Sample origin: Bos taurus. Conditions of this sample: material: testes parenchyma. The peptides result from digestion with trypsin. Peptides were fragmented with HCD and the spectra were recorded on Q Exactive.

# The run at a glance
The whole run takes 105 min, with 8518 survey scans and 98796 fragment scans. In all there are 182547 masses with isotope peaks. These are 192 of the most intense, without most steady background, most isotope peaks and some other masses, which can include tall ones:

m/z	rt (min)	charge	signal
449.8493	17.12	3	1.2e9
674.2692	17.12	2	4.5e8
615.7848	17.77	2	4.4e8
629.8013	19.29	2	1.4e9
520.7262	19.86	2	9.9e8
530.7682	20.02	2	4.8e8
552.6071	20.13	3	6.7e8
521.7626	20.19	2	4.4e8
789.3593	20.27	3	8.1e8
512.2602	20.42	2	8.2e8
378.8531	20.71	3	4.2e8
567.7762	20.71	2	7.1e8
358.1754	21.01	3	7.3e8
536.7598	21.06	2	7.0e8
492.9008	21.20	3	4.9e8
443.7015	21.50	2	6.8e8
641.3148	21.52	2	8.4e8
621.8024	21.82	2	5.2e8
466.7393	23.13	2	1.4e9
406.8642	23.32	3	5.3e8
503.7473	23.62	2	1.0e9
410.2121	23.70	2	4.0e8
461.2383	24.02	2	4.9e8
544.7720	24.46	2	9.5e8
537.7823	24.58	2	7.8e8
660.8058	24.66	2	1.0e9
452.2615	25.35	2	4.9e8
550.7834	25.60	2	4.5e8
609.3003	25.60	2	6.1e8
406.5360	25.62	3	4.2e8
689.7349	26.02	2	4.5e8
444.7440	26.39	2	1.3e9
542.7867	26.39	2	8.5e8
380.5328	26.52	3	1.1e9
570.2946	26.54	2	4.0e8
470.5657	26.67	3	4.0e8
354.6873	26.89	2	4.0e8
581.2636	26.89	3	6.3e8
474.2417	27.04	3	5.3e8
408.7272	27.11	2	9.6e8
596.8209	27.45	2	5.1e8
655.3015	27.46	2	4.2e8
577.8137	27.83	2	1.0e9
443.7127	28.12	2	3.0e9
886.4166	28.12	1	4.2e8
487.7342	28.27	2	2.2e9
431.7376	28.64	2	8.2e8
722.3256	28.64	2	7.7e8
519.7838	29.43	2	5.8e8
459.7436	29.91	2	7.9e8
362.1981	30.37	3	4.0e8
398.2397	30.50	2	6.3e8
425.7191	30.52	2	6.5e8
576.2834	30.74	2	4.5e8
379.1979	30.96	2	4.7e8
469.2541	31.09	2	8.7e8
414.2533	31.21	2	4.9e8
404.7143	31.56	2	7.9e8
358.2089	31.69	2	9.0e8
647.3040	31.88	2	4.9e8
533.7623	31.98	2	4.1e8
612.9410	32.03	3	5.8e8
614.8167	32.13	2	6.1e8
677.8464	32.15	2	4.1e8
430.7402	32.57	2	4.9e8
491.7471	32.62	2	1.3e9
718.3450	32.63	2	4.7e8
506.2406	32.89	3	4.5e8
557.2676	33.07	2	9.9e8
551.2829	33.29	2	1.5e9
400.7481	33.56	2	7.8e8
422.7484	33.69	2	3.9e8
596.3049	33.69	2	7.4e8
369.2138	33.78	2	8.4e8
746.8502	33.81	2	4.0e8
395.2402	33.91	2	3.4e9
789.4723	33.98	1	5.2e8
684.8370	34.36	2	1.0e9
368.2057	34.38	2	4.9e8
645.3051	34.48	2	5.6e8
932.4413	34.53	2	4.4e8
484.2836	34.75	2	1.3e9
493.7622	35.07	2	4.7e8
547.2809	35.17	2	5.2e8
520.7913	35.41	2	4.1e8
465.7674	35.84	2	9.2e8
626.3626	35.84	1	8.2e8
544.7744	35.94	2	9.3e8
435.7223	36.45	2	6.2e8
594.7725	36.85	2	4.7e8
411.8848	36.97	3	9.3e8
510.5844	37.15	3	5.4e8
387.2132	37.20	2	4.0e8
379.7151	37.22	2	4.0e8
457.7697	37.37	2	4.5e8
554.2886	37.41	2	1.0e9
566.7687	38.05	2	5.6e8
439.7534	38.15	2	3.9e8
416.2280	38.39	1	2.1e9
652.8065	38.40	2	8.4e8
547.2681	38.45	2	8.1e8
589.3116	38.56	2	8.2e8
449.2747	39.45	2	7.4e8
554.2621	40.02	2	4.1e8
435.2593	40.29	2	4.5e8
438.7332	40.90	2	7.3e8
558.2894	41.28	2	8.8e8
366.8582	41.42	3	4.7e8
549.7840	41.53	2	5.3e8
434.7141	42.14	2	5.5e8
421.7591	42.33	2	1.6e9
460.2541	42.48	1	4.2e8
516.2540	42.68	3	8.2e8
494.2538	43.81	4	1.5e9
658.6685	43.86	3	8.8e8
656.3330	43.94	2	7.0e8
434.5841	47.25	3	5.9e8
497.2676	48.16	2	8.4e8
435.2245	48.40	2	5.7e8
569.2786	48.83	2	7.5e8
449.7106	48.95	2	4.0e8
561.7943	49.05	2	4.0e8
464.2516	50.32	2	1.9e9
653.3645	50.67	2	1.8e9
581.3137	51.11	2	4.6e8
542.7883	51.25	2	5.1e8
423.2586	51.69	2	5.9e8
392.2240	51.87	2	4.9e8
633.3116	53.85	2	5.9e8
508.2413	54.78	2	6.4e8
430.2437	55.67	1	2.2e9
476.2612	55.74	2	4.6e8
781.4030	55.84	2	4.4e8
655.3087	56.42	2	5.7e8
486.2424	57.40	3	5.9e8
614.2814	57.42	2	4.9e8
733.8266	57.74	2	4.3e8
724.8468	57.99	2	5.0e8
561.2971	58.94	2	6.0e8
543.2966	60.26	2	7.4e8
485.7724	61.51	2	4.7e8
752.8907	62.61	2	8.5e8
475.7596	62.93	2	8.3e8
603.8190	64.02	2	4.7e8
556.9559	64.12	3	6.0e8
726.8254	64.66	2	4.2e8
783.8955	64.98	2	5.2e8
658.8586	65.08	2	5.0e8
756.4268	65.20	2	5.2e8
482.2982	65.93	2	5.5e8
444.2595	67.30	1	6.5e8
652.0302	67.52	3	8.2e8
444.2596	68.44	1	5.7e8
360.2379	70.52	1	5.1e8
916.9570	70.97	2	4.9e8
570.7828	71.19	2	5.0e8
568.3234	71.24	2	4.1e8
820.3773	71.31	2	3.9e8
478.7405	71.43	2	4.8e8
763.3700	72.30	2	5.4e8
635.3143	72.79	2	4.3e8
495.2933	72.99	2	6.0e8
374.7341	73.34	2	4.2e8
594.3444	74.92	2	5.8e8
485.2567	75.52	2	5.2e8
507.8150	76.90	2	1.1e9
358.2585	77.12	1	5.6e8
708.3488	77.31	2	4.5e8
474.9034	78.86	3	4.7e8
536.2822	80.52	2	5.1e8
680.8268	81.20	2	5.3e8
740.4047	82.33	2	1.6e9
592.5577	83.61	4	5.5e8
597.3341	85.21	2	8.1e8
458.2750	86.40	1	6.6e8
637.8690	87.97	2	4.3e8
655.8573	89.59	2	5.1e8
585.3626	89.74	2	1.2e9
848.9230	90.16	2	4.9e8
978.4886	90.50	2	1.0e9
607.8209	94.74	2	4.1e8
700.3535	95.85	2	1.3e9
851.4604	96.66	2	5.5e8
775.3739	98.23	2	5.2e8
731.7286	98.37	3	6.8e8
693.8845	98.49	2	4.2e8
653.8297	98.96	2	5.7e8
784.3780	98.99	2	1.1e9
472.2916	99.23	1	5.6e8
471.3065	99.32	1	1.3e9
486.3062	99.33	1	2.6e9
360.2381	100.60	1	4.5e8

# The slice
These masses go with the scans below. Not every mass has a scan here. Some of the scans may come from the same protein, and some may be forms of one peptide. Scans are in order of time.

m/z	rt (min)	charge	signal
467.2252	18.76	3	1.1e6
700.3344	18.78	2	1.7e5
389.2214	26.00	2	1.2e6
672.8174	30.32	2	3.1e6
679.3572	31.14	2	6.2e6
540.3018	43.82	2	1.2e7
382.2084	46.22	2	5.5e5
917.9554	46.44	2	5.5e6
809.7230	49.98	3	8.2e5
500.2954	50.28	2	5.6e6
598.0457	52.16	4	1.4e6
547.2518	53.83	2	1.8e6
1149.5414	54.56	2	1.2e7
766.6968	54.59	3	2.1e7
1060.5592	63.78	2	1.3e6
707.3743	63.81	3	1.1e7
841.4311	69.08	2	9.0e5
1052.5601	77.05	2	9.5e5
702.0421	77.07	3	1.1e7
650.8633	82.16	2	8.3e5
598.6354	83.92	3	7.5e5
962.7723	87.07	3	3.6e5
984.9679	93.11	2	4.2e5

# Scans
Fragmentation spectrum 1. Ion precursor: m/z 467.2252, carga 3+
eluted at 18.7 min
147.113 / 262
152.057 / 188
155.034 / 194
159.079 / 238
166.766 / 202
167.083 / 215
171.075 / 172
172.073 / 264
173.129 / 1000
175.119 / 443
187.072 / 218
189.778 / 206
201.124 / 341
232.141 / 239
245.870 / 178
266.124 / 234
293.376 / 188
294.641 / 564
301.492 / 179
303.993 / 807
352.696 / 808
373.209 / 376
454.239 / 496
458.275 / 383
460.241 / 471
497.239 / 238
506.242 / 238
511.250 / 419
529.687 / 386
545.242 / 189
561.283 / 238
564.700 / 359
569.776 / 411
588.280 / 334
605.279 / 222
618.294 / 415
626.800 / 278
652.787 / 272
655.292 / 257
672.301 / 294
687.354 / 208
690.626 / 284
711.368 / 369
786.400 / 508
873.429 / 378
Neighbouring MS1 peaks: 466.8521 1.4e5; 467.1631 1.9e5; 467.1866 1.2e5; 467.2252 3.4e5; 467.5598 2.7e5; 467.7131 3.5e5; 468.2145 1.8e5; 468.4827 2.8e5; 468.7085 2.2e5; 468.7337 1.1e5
Marked peaks: [(147.113, "y1"), (266.124, "internal-GAH"), (373.209, "y3"), (460.241, "y4"), (497.239, "y9-NH3²⁺"), (511.250, "internal-PTQSP"), (569.776, "y11²⁺"), (626.800, "y12²⁺"), (786.400, "y7"), (873.429, "y8")]
Likeliest peptide: FNGAHSPTQSPEK, 99%
From: CD2-associated protein (CD2AP, A0A3Q1N369)

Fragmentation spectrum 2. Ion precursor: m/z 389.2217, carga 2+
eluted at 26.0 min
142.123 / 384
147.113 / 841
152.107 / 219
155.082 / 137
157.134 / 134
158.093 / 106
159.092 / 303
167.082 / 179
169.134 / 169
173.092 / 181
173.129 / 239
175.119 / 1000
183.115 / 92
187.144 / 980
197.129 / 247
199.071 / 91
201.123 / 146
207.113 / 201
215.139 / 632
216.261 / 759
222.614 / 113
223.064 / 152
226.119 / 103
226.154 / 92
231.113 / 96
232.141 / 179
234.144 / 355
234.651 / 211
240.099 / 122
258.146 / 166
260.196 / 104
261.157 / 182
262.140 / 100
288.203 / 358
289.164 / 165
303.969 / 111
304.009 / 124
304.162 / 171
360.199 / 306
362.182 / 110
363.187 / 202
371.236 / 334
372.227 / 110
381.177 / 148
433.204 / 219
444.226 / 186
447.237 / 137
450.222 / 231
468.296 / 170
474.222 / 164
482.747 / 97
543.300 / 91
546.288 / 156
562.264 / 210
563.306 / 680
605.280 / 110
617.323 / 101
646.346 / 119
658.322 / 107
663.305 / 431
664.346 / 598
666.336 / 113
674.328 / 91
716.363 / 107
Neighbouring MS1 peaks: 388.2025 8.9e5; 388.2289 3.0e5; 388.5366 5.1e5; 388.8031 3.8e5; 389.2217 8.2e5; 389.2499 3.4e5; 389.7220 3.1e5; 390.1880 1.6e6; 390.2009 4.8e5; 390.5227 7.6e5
Marked peaks: [(147.113, "y1"), (187.144, "a2"), (197.129, "b2-H2O"), (215.139, "b2"), (234.144, "y2"), (363.187, "y3"), (450.222, "y4"), (563.306, "y5"), (646.346, "y6-H2O"), (664.346, "y6")]
Likeliest peptide: LTLSESK, 99%
From: Ankyrin 2 (ANK2, A0AAA9T728)

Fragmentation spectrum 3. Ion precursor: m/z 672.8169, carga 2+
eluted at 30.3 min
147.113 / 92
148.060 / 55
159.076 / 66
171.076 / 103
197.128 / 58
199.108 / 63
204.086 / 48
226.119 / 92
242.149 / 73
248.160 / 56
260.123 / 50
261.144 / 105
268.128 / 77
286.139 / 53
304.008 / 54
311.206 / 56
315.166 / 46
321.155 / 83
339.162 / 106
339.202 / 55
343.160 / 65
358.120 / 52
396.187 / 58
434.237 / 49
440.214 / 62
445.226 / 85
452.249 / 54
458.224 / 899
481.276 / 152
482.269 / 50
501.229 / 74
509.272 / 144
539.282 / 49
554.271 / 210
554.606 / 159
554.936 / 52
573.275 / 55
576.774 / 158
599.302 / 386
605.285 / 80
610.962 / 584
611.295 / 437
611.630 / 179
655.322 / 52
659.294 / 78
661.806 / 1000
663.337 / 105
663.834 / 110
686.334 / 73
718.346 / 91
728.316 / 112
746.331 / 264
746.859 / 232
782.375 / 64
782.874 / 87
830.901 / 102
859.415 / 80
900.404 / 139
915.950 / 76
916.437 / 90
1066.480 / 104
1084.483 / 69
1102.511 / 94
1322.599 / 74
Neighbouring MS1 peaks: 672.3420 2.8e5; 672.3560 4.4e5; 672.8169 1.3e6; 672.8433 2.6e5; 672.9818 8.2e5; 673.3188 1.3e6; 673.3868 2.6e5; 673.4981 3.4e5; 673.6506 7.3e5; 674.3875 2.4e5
Marked peaks: [(148.060, "y1"), (226.119, "b2-H2O"), (261.144, "y2"), (445.226, "y4"), (501.229, "b5"), (599.302, "y6"), (659.294, "b7"), (686.334, "y7"), (728.316, "b8-H2O"), (746.331, "b8"), (900.404, "b10"), (1066.480, "b12-H2O"), (1084.483, "b12")]
Likeliest peptide: KDEGASASPGPSLE, 85% / none of these, 15%
From: GAGE domain-containing protein (LOC100848555, A0A3Q1MN52)

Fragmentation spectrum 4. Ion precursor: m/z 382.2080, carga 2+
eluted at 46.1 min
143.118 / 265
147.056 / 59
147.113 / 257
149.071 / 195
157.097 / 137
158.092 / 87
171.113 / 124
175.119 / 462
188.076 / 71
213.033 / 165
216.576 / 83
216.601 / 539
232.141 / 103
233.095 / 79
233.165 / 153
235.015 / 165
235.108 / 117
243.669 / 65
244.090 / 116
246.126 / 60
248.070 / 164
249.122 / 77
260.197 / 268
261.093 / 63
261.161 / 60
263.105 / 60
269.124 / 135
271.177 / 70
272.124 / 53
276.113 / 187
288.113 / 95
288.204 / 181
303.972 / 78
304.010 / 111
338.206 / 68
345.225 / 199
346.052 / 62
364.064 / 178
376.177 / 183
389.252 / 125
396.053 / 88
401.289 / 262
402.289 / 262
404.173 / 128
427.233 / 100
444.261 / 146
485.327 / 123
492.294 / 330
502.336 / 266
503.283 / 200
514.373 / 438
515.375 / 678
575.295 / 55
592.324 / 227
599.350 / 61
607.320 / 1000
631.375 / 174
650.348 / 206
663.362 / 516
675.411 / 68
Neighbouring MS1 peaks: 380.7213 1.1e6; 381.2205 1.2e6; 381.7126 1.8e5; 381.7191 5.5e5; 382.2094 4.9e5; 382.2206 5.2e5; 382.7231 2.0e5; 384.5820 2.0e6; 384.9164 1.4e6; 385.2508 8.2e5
Marked peaks: [(157.097, "b2"), (158.092, "y1-NH3"), (175.119, "y1"), (232.141, "y2"), (272.124, "b3"), (345.225, "y3"), (492.294, "y4"), (607.320, "y5")]
Likeliest peptide: GVDFIGR, 99%
From: Pyruvate dehydrogenase phosphatase regulatory subunit, mitochondrial (PDPR, O46504)

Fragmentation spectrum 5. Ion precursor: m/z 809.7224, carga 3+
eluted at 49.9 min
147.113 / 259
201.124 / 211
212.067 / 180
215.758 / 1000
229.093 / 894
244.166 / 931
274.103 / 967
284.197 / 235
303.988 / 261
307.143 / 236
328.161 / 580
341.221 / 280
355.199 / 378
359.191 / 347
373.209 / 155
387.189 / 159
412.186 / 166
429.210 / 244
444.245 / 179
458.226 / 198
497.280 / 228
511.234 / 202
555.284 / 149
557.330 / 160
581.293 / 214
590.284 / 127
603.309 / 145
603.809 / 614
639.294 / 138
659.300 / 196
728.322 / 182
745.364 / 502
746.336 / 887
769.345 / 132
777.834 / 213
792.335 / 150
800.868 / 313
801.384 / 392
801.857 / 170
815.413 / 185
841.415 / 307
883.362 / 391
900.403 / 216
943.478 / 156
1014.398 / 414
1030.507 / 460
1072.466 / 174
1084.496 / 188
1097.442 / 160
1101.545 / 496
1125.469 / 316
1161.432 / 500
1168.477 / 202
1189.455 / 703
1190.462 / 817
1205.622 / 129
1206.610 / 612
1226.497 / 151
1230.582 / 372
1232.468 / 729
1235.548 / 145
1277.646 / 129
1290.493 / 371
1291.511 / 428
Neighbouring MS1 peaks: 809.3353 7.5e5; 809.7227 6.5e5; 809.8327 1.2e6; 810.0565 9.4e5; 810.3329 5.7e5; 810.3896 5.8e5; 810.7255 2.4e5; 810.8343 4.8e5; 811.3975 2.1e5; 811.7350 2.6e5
Relative to scan 3, the neutral mass is about 1082.53 Da heavier. Shared peaks include scan 3's b7, b8, b10 and b12. Moved by the same mass: scan 3's y1 to 1230.582 (y11 here).
Marked peaks: [(147.113, "y1"), (244.166, "y2"), (355.199, "y3-H2O"), (373.209, "y3"), (412.186, "b4-H2O"), (444.245, "y4"), (557.330, "y5"), (581.293, "internal-PGPSLE"), (590.284, "b13-H2O²⁺"), (659.300, "b7"), (728.322, "b8-H2O"), (746.336, "b8"), (815.413, "y7"), (841.415, "y16²⁺"), (900.403, "b10"), (943.478, "y8"), (1030.507, "y9"), (1084.496, "b12"), (1101.545, "y10"), (1230.582, "y11")]
Likeliest peptide: KDEGASASPGPSLEASQQ[Deamidated]ELAEPK, 90% / KDEGASASPGPSLEASQ[Deamidated]QELAEPK, 5%
The doubt is over which residue is modified.
From: GAGE domain-containing protein (LOC100848555, A0A3Q1MN52)

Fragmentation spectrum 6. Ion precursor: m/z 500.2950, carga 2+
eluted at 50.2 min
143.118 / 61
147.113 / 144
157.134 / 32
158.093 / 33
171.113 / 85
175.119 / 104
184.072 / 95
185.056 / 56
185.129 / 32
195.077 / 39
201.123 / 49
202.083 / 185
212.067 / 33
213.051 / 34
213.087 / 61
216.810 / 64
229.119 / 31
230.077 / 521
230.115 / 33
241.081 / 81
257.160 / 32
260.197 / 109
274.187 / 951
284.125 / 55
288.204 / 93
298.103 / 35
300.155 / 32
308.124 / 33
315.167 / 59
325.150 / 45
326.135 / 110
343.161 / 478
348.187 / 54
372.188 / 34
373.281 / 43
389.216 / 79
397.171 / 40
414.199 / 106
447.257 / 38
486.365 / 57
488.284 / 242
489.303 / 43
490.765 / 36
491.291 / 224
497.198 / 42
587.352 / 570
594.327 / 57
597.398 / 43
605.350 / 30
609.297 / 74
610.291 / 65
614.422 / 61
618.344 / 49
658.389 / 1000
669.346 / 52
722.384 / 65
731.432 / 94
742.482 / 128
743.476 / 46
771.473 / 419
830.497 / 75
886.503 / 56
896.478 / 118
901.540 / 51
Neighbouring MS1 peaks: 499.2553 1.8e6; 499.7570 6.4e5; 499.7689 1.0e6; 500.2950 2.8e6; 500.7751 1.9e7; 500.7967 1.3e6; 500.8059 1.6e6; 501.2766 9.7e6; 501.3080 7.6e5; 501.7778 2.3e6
Marked peaks: [(147.113, "y1"), (230.115, "a2"), (241.081, "b2-NH3"), (260.197, "y2"), (298.103, "b3-NH3"), (373.281, "y3"), (486.365, "y4"), (491.291, "parent-H2O²⁺"), (497.198, "b5-NH3"), (597.398, "y5-NH3"), (609.297, "b6-H2O"), (614.422, "y5"), (722.384, "b7-H2O"), (742.482, "y7")]
Likeliest peptide: QEGAQLLLK, 99%
From: Ferritin (LOC107132075, A0ABI0NQL6)
Another precursor seems to contribute: NDLAVVDVR, charge 2, m/z 500.77; its peaks: y1 175.119, b2 230.077, y2 274.187, b3 343.161, y3 389.216, b4 414.199, y4 488.284, y5 587.352, y6 658.389, y7 771.473, y8 886.503

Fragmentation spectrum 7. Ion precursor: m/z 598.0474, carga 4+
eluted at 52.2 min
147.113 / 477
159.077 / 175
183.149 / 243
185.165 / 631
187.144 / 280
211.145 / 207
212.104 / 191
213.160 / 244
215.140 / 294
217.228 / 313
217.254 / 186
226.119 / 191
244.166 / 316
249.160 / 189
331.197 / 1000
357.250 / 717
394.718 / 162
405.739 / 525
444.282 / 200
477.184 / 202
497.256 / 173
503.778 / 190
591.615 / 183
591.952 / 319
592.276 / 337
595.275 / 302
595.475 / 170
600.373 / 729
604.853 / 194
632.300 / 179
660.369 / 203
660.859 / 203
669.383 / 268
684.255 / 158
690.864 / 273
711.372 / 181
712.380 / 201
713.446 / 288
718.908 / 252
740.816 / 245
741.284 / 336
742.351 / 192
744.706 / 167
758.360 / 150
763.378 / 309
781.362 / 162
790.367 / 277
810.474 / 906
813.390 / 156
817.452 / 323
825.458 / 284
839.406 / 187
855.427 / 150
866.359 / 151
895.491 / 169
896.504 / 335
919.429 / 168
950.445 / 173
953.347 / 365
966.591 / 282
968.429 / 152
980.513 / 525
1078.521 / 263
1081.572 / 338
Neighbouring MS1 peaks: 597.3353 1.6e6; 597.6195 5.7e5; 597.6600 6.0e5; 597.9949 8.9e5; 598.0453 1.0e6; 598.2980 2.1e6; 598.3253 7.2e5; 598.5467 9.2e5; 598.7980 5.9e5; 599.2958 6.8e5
Marked peaks: [(147.113, "y1"), (159.077, "b2"), (357.250, "y3"), (405.739, "y7²⁺"), (477.184, "b10²⁺"), (604.853, "y11²⁺"), (660.369, "y12-H2O²⁺"), (660.859, "y12-NH3²⁺"), (669.383, "y12²⁺"), (684.255, "b7"), (718.908, "y13²⁺"), (740.816, "b15²⁺"), (741.284, "b8"), (763.378, "y22³⁺"), (810.474, "y7"), (953.347, "b10")]
Likeliest peptide: TGSEHGDGPDVEGK[Carbamidomethyl]GVPNLEPIK, 70% / none of these, 30%
From: GAGE domain-containing protein (LOC100848555, A0A3Q1MN52), if the peptide is right

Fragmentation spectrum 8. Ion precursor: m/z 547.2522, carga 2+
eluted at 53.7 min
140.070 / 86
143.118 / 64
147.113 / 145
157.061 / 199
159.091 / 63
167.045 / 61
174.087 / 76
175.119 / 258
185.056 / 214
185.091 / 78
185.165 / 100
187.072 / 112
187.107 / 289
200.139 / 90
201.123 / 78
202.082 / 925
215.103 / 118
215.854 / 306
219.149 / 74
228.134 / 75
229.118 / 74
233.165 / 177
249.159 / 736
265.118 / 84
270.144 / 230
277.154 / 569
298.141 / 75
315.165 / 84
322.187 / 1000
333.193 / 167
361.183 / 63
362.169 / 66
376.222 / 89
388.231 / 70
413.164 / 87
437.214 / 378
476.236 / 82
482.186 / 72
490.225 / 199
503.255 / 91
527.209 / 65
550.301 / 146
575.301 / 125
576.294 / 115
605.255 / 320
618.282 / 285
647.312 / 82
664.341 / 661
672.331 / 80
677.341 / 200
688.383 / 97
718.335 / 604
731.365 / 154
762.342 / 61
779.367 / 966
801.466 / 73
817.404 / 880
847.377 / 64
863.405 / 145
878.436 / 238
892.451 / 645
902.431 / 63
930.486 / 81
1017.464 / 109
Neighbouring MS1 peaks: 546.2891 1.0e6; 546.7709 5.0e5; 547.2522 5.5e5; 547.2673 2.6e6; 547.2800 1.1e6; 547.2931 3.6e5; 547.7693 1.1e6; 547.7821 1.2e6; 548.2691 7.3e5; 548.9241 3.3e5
Marked peaks: [(147.113, "y1"), (159.091, "imm W"), (333.193, "y2"), (576.294, "y4"), (677.341, "y5"), (863.405, "y7")]
Likeliest peptide: ETGETGWWK, 90%
From: CD2-associated protein (CD2AP, A0A3Q1N369)
Another precursor seems to contribute: SNLDNIDFR, charge 2, m/z 547.27; its peaks: y1 175.119, b2 202.082, b3 315.165, y2 322.187, y3 437.214, y4 550.301, y5 664.341, y6 779.367, y7 892.451

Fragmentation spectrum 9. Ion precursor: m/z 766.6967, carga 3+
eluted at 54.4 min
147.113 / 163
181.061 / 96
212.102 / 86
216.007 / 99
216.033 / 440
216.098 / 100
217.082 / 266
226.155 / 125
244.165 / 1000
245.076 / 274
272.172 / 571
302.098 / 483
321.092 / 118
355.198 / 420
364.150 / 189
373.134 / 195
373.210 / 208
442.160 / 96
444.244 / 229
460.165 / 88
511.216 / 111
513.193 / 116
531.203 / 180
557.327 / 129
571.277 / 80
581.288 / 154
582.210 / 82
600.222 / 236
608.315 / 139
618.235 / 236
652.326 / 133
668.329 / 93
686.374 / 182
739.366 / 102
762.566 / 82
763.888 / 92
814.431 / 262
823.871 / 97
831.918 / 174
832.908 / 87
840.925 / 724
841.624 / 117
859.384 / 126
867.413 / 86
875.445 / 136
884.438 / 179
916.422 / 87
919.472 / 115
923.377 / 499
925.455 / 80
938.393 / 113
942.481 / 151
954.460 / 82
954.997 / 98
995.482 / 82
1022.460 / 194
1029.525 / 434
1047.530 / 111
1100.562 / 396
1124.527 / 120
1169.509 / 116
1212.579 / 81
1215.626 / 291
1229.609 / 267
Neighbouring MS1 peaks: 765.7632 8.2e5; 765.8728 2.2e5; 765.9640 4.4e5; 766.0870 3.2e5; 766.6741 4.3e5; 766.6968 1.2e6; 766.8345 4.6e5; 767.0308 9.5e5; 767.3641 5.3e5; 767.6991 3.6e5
Against scan 5, the neutral mass is about 129.08 Da lighter. Shared peaks include scan 5's y1, y2, y3, y4 and y5.
Marked peaks: [(147.113, "y1"), (216.098, "internal-SQ"), (217.082, "a2"), (226.155, "y2-H2O"), (244.165, "y2"), (245.076, "b2"), (302.098, "b3"), (355.198, "y3-H2O"), (373.134, "b4"), (373.210, "y3"), (442.160, "b5-H2O"), (444.244, "y4"), (460.165, "b5"), (513.193, "b6-H2O"), (531.203, "b6"), (557.327, "y5"), (581.288, "internal-PGPSLE"), (600.222, "b7-H2O"), (618.235, "b7"), (686.374, "y6"), (763.888, "y14²⁺"), (814.431, "y7"), (831.918, "y16-H2O²⁺"), (840.925, "y16²⁺"), (875.445, "y17-H2O²⁺"), (884.438, "y17²⁺"), (925.455, "y8-NH3"), (938.393, "b11-H2O"), (942.481, "y8"), (954.460, "y19-H2O²⁺"), (1029.525, "y9"), (1100.562, "y10"), (1212.579, "y11-NH3"), (1229.609, "y11")]
Likeliest peptide: DEGASASPGPSLEASQQELAEPK, 99%
From: GAGE domain-containing protein (LOC100848555, A0A3Q1MN52)
Another precursor seems to contribute: TDFFVGGEEGM[Oxidation]AEK, charge 2, m/z 766.83; its peaks: b3 364.150, b4 511.216, y9 923.377, y11 1169.509

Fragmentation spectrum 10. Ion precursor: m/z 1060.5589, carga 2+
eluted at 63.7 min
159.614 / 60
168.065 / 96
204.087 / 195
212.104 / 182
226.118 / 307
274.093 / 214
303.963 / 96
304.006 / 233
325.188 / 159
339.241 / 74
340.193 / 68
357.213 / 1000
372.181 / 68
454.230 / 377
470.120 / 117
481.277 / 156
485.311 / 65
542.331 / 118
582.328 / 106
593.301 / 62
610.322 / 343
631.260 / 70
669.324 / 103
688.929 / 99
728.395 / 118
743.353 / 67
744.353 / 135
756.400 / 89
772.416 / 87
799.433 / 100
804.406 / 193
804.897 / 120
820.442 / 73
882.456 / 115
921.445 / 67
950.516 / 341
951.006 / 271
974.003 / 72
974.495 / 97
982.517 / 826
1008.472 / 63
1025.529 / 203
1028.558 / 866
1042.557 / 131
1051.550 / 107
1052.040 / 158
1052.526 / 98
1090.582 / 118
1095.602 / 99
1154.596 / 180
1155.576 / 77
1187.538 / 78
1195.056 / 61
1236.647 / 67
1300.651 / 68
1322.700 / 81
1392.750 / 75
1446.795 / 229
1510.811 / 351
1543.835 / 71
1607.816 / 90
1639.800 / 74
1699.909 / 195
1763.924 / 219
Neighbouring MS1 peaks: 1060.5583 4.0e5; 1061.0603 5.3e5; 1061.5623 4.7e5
Marked peaks: [(325.188, "internal-PNL"), (339.241, "internal-PIK"), (340.193, "y3-NH3"), (357.213, "y3"), (454.230, "internal-PNLE"), (481.277, "b5"), (485.311, "y4"), (542.331, "y5"), (582.328, "a6"), (593.301, "b6-NH3"), (610.322, "b6"), (728.395, "y7"), (799.433, "y8"), (882.456, "b17²⁺"), (950.516, "y18-CH4SO²⁺"), (974.003, "y18-NH3²⁺"), (982.517, "y18²⁺"), (1025.529, "y10"), (1028.558, "parent-CH4SO²⁺"), (1051.550, "parent-H2O²⁺"), (1052.040, "parent-NH3²⁺"), (1095.602, "b10"), (1300.651, "y12"), (1446.795, "y14-CH4SO"), (1510.811, "y14"), (1699.909, "b17-CH4SO"), (1763.924, "b17")]
Likeliest peptide: GVPNLEPIKM[Oxidation]PEAGEGKPQI, 99%
From: GAGE domain-containing protein (LOC100848555, A0A3Q1MN52)

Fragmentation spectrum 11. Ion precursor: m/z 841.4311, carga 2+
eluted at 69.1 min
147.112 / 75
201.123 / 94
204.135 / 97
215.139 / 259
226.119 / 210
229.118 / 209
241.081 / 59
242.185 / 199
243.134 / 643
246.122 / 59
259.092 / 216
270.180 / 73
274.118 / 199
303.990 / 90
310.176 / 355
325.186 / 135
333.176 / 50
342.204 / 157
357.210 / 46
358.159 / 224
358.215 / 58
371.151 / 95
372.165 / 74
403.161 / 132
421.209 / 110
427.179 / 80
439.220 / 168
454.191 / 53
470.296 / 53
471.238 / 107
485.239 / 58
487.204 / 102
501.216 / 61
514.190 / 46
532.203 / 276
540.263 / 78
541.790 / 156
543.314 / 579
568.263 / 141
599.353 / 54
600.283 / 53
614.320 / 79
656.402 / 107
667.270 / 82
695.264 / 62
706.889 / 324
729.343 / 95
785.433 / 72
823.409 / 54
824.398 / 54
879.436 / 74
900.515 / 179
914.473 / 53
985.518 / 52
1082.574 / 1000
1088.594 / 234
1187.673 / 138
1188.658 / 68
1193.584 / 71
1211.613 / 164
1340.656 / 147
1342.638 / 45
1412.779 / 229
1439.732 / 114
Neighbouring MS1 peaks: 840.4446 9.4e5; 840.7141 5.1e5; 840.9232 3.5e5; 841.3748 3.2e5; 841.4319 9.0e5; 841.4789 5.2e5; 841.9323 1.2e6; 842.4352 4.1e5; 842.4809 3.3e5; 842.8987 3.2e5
Marked peaks: [(147.112, "y1"), (201.123, "internal-EV-CO"), (204.135, "y2"), (215.139, "a2"), (229.118, "internal-EV"), (241.081, "internal-EE-H2O"), (243.134, "b2"), (259.092, "internal-EE"), (333.176, "y3"), (342.204, "b3"), (358.159, "internal-EVE"), (427.179, "internal-EEPA"), (471.238, "b4"), (487.204, "internal-EVEE"), (540.263, "internal-PAEEL"), (541.790, "y10²⁺"), (543.314, "y5"), (600.283, "b5"), (656.402, "y6"), (785.433, "y7"), (914.473, "y8"), (985.518, "y9"), (1082.574, "y10"), (1193.584, "y11-H2O"), (1211.613, "y11"), (1340.656, "y12"), (1439.732, "y13")]
Likeliest peptide: IEVEEPAEELPIEGK, 99%
From: GAGE domain-containing protein (LOC100848555, A0A3Q1MN52)

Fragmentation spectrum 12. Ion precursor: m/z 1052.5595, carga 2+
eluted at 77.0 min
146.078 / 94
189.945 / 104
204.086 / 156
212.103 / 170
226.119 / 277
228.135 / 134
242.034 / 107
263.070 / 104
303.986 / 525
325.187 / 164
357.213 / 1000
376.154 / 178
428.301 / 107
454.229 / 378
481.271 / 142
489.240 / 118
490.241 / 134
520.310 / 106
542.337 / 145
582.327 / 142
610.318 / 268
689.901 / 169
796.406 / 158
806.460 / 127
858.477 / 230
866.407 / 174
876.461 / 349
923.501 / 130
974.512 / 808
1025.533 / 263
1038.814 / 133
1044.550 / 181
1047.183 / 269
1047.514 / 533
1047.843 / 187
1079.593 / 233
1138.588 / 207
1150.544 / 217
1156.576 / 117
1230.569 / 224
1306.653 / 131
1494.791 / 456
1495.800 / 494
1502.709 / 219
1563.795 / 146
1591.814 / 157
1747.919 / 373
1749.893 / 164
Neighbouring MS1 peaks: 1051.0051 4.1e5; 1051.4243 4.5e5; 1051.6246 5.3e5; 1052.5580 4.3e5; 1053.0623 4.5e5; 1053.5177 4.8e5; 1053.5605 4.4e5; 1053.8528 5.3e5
Compared with scan 10, this peptide measures about 16.00 Da lighter. Shared peaks include scan 10's b5, b6, y3, y5 and y10. Shifted by that mass, divided by the ion's charge: scan 10's b10 to 1079.593, b17 to 1747.919, y14 to 1494.791, y18²⁺ to 974.512.
Marked peaks: [(325.187, "internal-PNL"), (357.213, "y3"), (454.229, "internal-PNLE"), (481.271, "b5"), (542.337, "y5"), (582.327, "a6"), (610.318, "b6"), (974.512, "y18²⁺"), (1025.533, "y10"), (1079.593, "b10"), (1156.576, "y11"), (1494.791, "y14"), (1495.800, "y14 iso1"), (1747.919, "b17")]
Likeliest peptide: GVPNLEPIKMPEAGEGKPQI, 90%
From: GAGE domain-containing protein (LOC100848555, A0A3Q1MN52)

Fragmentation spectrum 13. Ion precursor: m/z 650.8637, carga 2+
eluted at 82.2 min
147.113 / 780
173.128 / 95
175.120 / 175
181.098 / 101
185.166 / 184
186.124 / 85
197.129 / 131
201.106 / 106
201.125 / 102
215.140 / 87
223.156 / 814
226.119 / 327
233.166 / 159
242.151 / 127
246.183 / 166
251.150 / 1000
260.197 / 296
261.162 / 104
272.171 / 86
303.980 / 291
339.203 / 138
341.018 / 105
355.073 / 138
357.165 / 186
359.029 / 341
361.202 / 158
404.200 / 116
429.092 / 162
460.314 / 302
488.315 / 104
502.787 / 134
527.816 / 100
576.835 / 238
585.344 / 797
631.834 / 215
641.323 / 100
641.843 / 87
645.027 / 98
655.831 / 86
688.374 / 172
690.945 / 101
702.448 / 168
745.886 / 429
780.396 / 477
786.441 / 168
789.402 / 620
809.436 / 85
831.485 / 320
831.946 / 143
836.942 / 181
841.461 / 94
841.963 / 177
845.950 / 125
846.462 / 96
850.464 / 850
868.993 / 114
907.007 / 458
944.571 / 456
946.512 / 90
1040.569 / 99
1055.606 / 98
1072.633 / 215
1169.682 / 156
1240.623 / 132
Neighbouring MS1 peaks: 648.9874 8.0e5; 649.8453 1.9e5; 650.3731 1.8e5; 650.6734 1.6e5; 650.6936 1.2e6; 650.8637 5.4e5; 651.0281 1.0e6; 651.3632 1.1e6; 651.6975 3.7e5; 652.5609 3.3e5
Marked peaks: [(147.113, "y1"), (201.106, "a2"), (246.183, "y2"), (339.203, "internal-PQL"), (357.165, "b3"), (488.315, "y4"), (527.816, "y9-H2O²⁺"), (576.835, "y10-NH3²⁺"), (585.344, "y10²⁺"), (702.448, "y6"), (831.485, "y7"), (944.571, "y8"), (1055.606, "y9-NH3"), (1072.633, "y9"), (1169.682, "y10")]
Likeliest peptide: MPQLETLEIVK, 99%
From: Pyruvate dehydrogenase phosphatase regulatory subunit, mitochondrial (PDPR, O46504)

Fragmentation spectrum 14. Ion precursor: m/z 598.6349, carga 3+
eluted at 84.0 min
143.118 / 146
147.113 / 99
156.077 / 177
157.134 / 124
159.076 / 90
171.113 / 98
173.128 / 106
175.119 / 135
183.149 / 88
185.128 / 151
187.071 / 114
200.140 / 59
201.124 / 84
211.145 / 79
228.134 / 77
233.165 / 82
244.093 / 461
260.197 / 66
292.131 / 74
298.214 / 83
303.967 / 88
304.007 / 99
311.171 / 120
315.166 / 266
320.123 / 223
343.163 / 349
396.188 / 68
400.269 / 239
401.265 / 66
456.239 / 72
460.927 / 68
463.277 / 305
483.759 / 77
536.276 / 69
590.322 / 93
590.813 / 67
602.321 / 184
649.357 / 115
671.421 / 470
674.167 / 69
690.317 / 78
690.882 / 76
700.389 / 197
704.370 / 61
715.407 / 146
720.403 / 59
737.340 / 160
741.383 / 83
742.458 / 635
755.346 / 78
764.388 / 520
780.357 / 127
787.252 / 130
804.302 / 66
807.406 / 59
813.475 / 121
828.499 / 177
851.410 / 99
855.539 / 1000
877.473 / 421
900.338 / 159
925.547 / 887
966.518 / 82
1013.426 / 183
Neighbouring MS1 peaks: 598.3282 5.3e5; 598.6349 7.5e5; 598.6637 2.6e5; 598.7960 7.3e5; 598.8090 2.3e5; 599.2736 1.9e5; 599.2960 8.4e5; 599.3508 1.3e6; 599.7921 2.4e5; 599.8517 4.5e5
Marked peaks: [(156.077, "y1"), (159.076, "b2"), (483.759, "y8²⁺"), (590.322, "y10²⁺"), (704.370, "y12²⁺"), (877.473, "y7-H2O"), (966.518, "y8")]
Likeliest peptide: ASNNDLNVATHFLLQH, 90%
From: Ubiquitin-associated domain-containing protein 2 (UBAC2, A0A3Q1LNA4)
Another precursor seems to contribute: DAGVIAGLNVLR, charge 2, m/z 599.35; its peaks: y1 175.119, b2 187.071, b3 244.093, b4 343.163, y6 671.421, y7 742.458, y8 855.539

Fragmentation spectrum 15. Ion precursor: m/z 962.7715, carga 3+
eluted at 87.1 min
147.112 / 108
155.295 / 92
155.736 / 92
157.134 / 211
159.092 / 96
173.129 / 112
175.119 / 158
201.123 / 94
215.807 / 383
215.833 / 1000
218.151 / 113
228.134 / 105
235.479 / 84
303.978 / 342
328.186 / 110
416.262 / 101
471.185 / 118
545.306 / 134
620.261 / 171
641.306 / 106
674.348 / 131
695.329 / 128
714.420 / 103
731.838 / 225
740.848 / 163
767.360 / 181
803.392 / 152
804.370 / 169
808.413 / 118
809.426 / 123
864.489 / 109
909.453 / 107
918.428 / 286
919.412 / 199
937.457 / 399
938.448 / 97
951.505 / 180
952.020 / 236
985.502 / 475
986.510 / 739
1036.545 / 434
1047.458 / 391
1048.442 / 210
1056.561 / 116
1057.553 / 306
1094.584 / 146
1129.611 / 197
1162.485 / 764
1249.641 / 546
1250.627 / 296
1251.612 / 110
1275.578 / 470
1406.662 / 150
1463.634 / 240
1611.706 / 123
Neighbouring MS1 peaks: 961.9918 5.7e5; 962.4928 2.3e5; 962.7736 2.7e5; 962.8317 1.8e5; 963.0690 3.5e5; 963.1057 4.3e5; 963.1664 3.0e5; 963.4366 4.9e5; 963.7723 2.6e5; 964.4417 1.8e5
Marked peaks: [(175.119, "y1"), (416.262, "y3"), (545.306, "y4"), (674.348, "y5"), (695.329, "b6"), (731.838, "b14-H2O²⁺"), (740.848, "b14²⁺"), (803.392, "y6"), (808.413, "b7"), (918.428, "y7"), (937.457, "b8"), (1036.545, "b9"), (1047.458, "y8"), (1162.485, "y9"), (1275.578, "y10"), (1406.662, "b13-NH3"), (1463.634, "y12"), (1611.706, "b15")]
Likeliest peptide: TDLEHVLEVNDGTGMLDEDEEELQR, 99%
From: ubiquitinyl hydrolase 1 (LOC512323, A0AAA9SGW9)

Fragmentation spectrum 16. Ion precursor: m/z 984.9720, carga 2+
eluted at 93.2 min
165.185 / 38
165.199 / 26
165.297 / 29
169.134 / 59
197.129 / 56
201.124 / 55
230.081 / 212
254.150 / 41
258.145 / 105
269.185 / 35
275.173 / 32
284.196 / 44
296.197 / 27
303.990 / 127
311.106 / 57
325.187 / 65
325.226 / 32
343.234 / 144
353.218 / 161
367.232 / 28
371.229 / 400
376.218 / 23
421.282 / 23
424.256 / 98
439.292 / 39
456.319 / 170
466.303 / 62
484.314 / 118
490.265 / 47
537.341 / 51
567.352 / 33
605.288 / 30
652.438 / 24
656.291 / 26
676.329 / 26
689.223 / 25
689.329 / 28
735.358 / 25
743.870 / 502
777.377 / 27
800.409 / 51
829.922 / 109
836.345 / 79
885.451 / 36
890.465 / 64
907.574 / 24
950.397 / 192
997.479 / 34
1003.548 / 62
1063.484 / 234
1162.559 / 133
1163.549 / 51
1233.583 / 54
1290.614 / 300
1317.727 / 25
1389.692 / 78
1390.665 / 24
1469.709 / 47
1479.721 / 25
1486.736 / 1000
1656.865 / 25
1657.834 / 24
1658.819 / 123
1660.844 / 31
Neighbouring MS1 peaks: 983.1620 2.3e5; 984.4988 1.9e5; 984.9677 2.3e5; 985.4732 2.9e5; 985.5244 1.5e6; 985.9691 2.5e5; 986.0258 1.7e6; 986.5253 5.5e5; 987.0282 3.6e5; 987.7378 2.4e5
Marked peaks: [(311.106, "b2"), (777.377, "y6"), (829.922, "y14²⁺"), (890.465, "y7"), (1003.548, "y8"), (1317.727, "y11"), (1658.819, "y14")]
Likeliest peptide: YM[Oxidation]PEDSNLILEDVTWK, 90%
From: Pyruvate dehydrogenase phosphatase regulatory subunit, mitochondrial (PDPR, O46504)
Another precursor seems to contribute: ISLGLPVGAVINC[Carbamidomethyl]ADNTGAK, charge 2, m/z 985.52; its peaks: b2 201.124, y3 275.173, b4 371.229, y4 376.218, b5 484.314, y5 490.265, y6 605.288, y7 676.329, y9 950.397, y10 1063.484, y11 1162.559, y13 1290.614, y14 1389.692, y15 1486.736

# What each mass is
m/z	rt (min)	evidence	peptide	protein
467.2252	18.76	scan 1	FNGAHSPTQSPEK	CD2AP
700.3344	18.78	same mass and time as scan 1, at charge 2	FNGAHSPTQSPEK	CD2AP
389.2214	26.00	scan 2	LTLSESK	ANK2
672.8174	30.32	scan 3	KDEGASASPGPSLE	GAGE domain-containing protein (A0A3Q1MN52)
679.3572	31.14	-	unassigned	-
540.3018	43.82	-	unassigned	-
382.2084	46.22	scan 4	GVDFIGR	PDPR
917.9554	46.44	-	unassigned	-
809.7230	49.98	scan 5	KDEGASASPGPSLEASQQ[Deamidated]ELAEPK (site uncertain)	GAGE domain-containing protein (A0A3Q1MN52)
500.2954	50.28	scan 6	QEGAQLLLK	Ferritin (A0ABI0NQL6)
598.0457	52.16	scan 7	TGSEHGDGPDVEGK[Carbamidomethyl]GVPNLEPIK (uncertain)	GAGE domain-containing protein (A0A3Q1MN52), if the peptide is right
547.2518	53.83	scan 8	ETGETGWWK	CD2AP
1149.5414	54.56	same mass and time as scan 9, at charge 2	DEGASASPGPSLEASQQELAEPK	GAGE domain-containing protein (A0A3Q1MN52)
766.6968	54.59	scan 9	DEGASASPGPSLEASQQELAEPK	GAGE domain-containing protein (A0A3Q1MN52)
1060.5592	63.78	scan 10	GVPNLEPIKM[Oxidation]PEAGEGKPQI	GAGE domain-containing protein (A0A3Q1MN52)
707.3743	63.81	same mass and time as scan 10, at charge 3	GVPNLEPIKM[Oxidation]PEAGEGKPQI	GAGE domain-containing protein (A0A3Q1MN52)
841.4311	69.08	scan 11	IEVEEPAEELPIEGK	GAGE domain-containing protein (A0A3Q1MN52)
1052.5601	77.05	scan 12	GVPNLEPIKMPEAGEGKPQI	GAGE domain-containing protein (A0A3Q1MN52)
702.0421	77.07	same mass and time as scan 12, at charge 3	GVPNLEPIKMPEAGEGKPQI	GAGE domain-containing protein (A0A3Q1MN52)
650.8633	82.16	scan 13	MPQLETLEIVK	PDPR
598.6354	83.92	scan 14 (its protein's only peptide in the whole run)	ASNNDLNVATHFLLQH	UBAC2 (rests on one peptide)
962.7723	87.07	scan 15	TDLEHVLEVNDGTGMLDEDEEELQR	ubiquitinyl hydrolase 1 (A0AAA9SGW9)
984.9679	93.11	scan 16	YM[Oxidation]PEDSNLILEDVTWK	PDPR

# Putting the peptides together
- Scans 1 and 8: 2 peptides of CD2-associated protein (CD2AP, A0A3Q1N369). These scans cover residues 302-310 and 507-519 of its 637 residues.
- Scans 3, 5, 9, 10, 11 and 12: 5 peptides of GAGE domain-containing protein (LOC100848555, A0A3Q1MN52). These scans cover residues 30-44, 53-76 and 91-110 of its 110 residues. Scan 7 may belong here too.
- Scans 4, 13 and 16: 3 peptides of Pyruvate dehydrogenase phosphatase regulatory subunit, mitochondrial (PDPR, O46504). These scans cover residues 342-352, 604-619 and 745-751 of its 878 residues.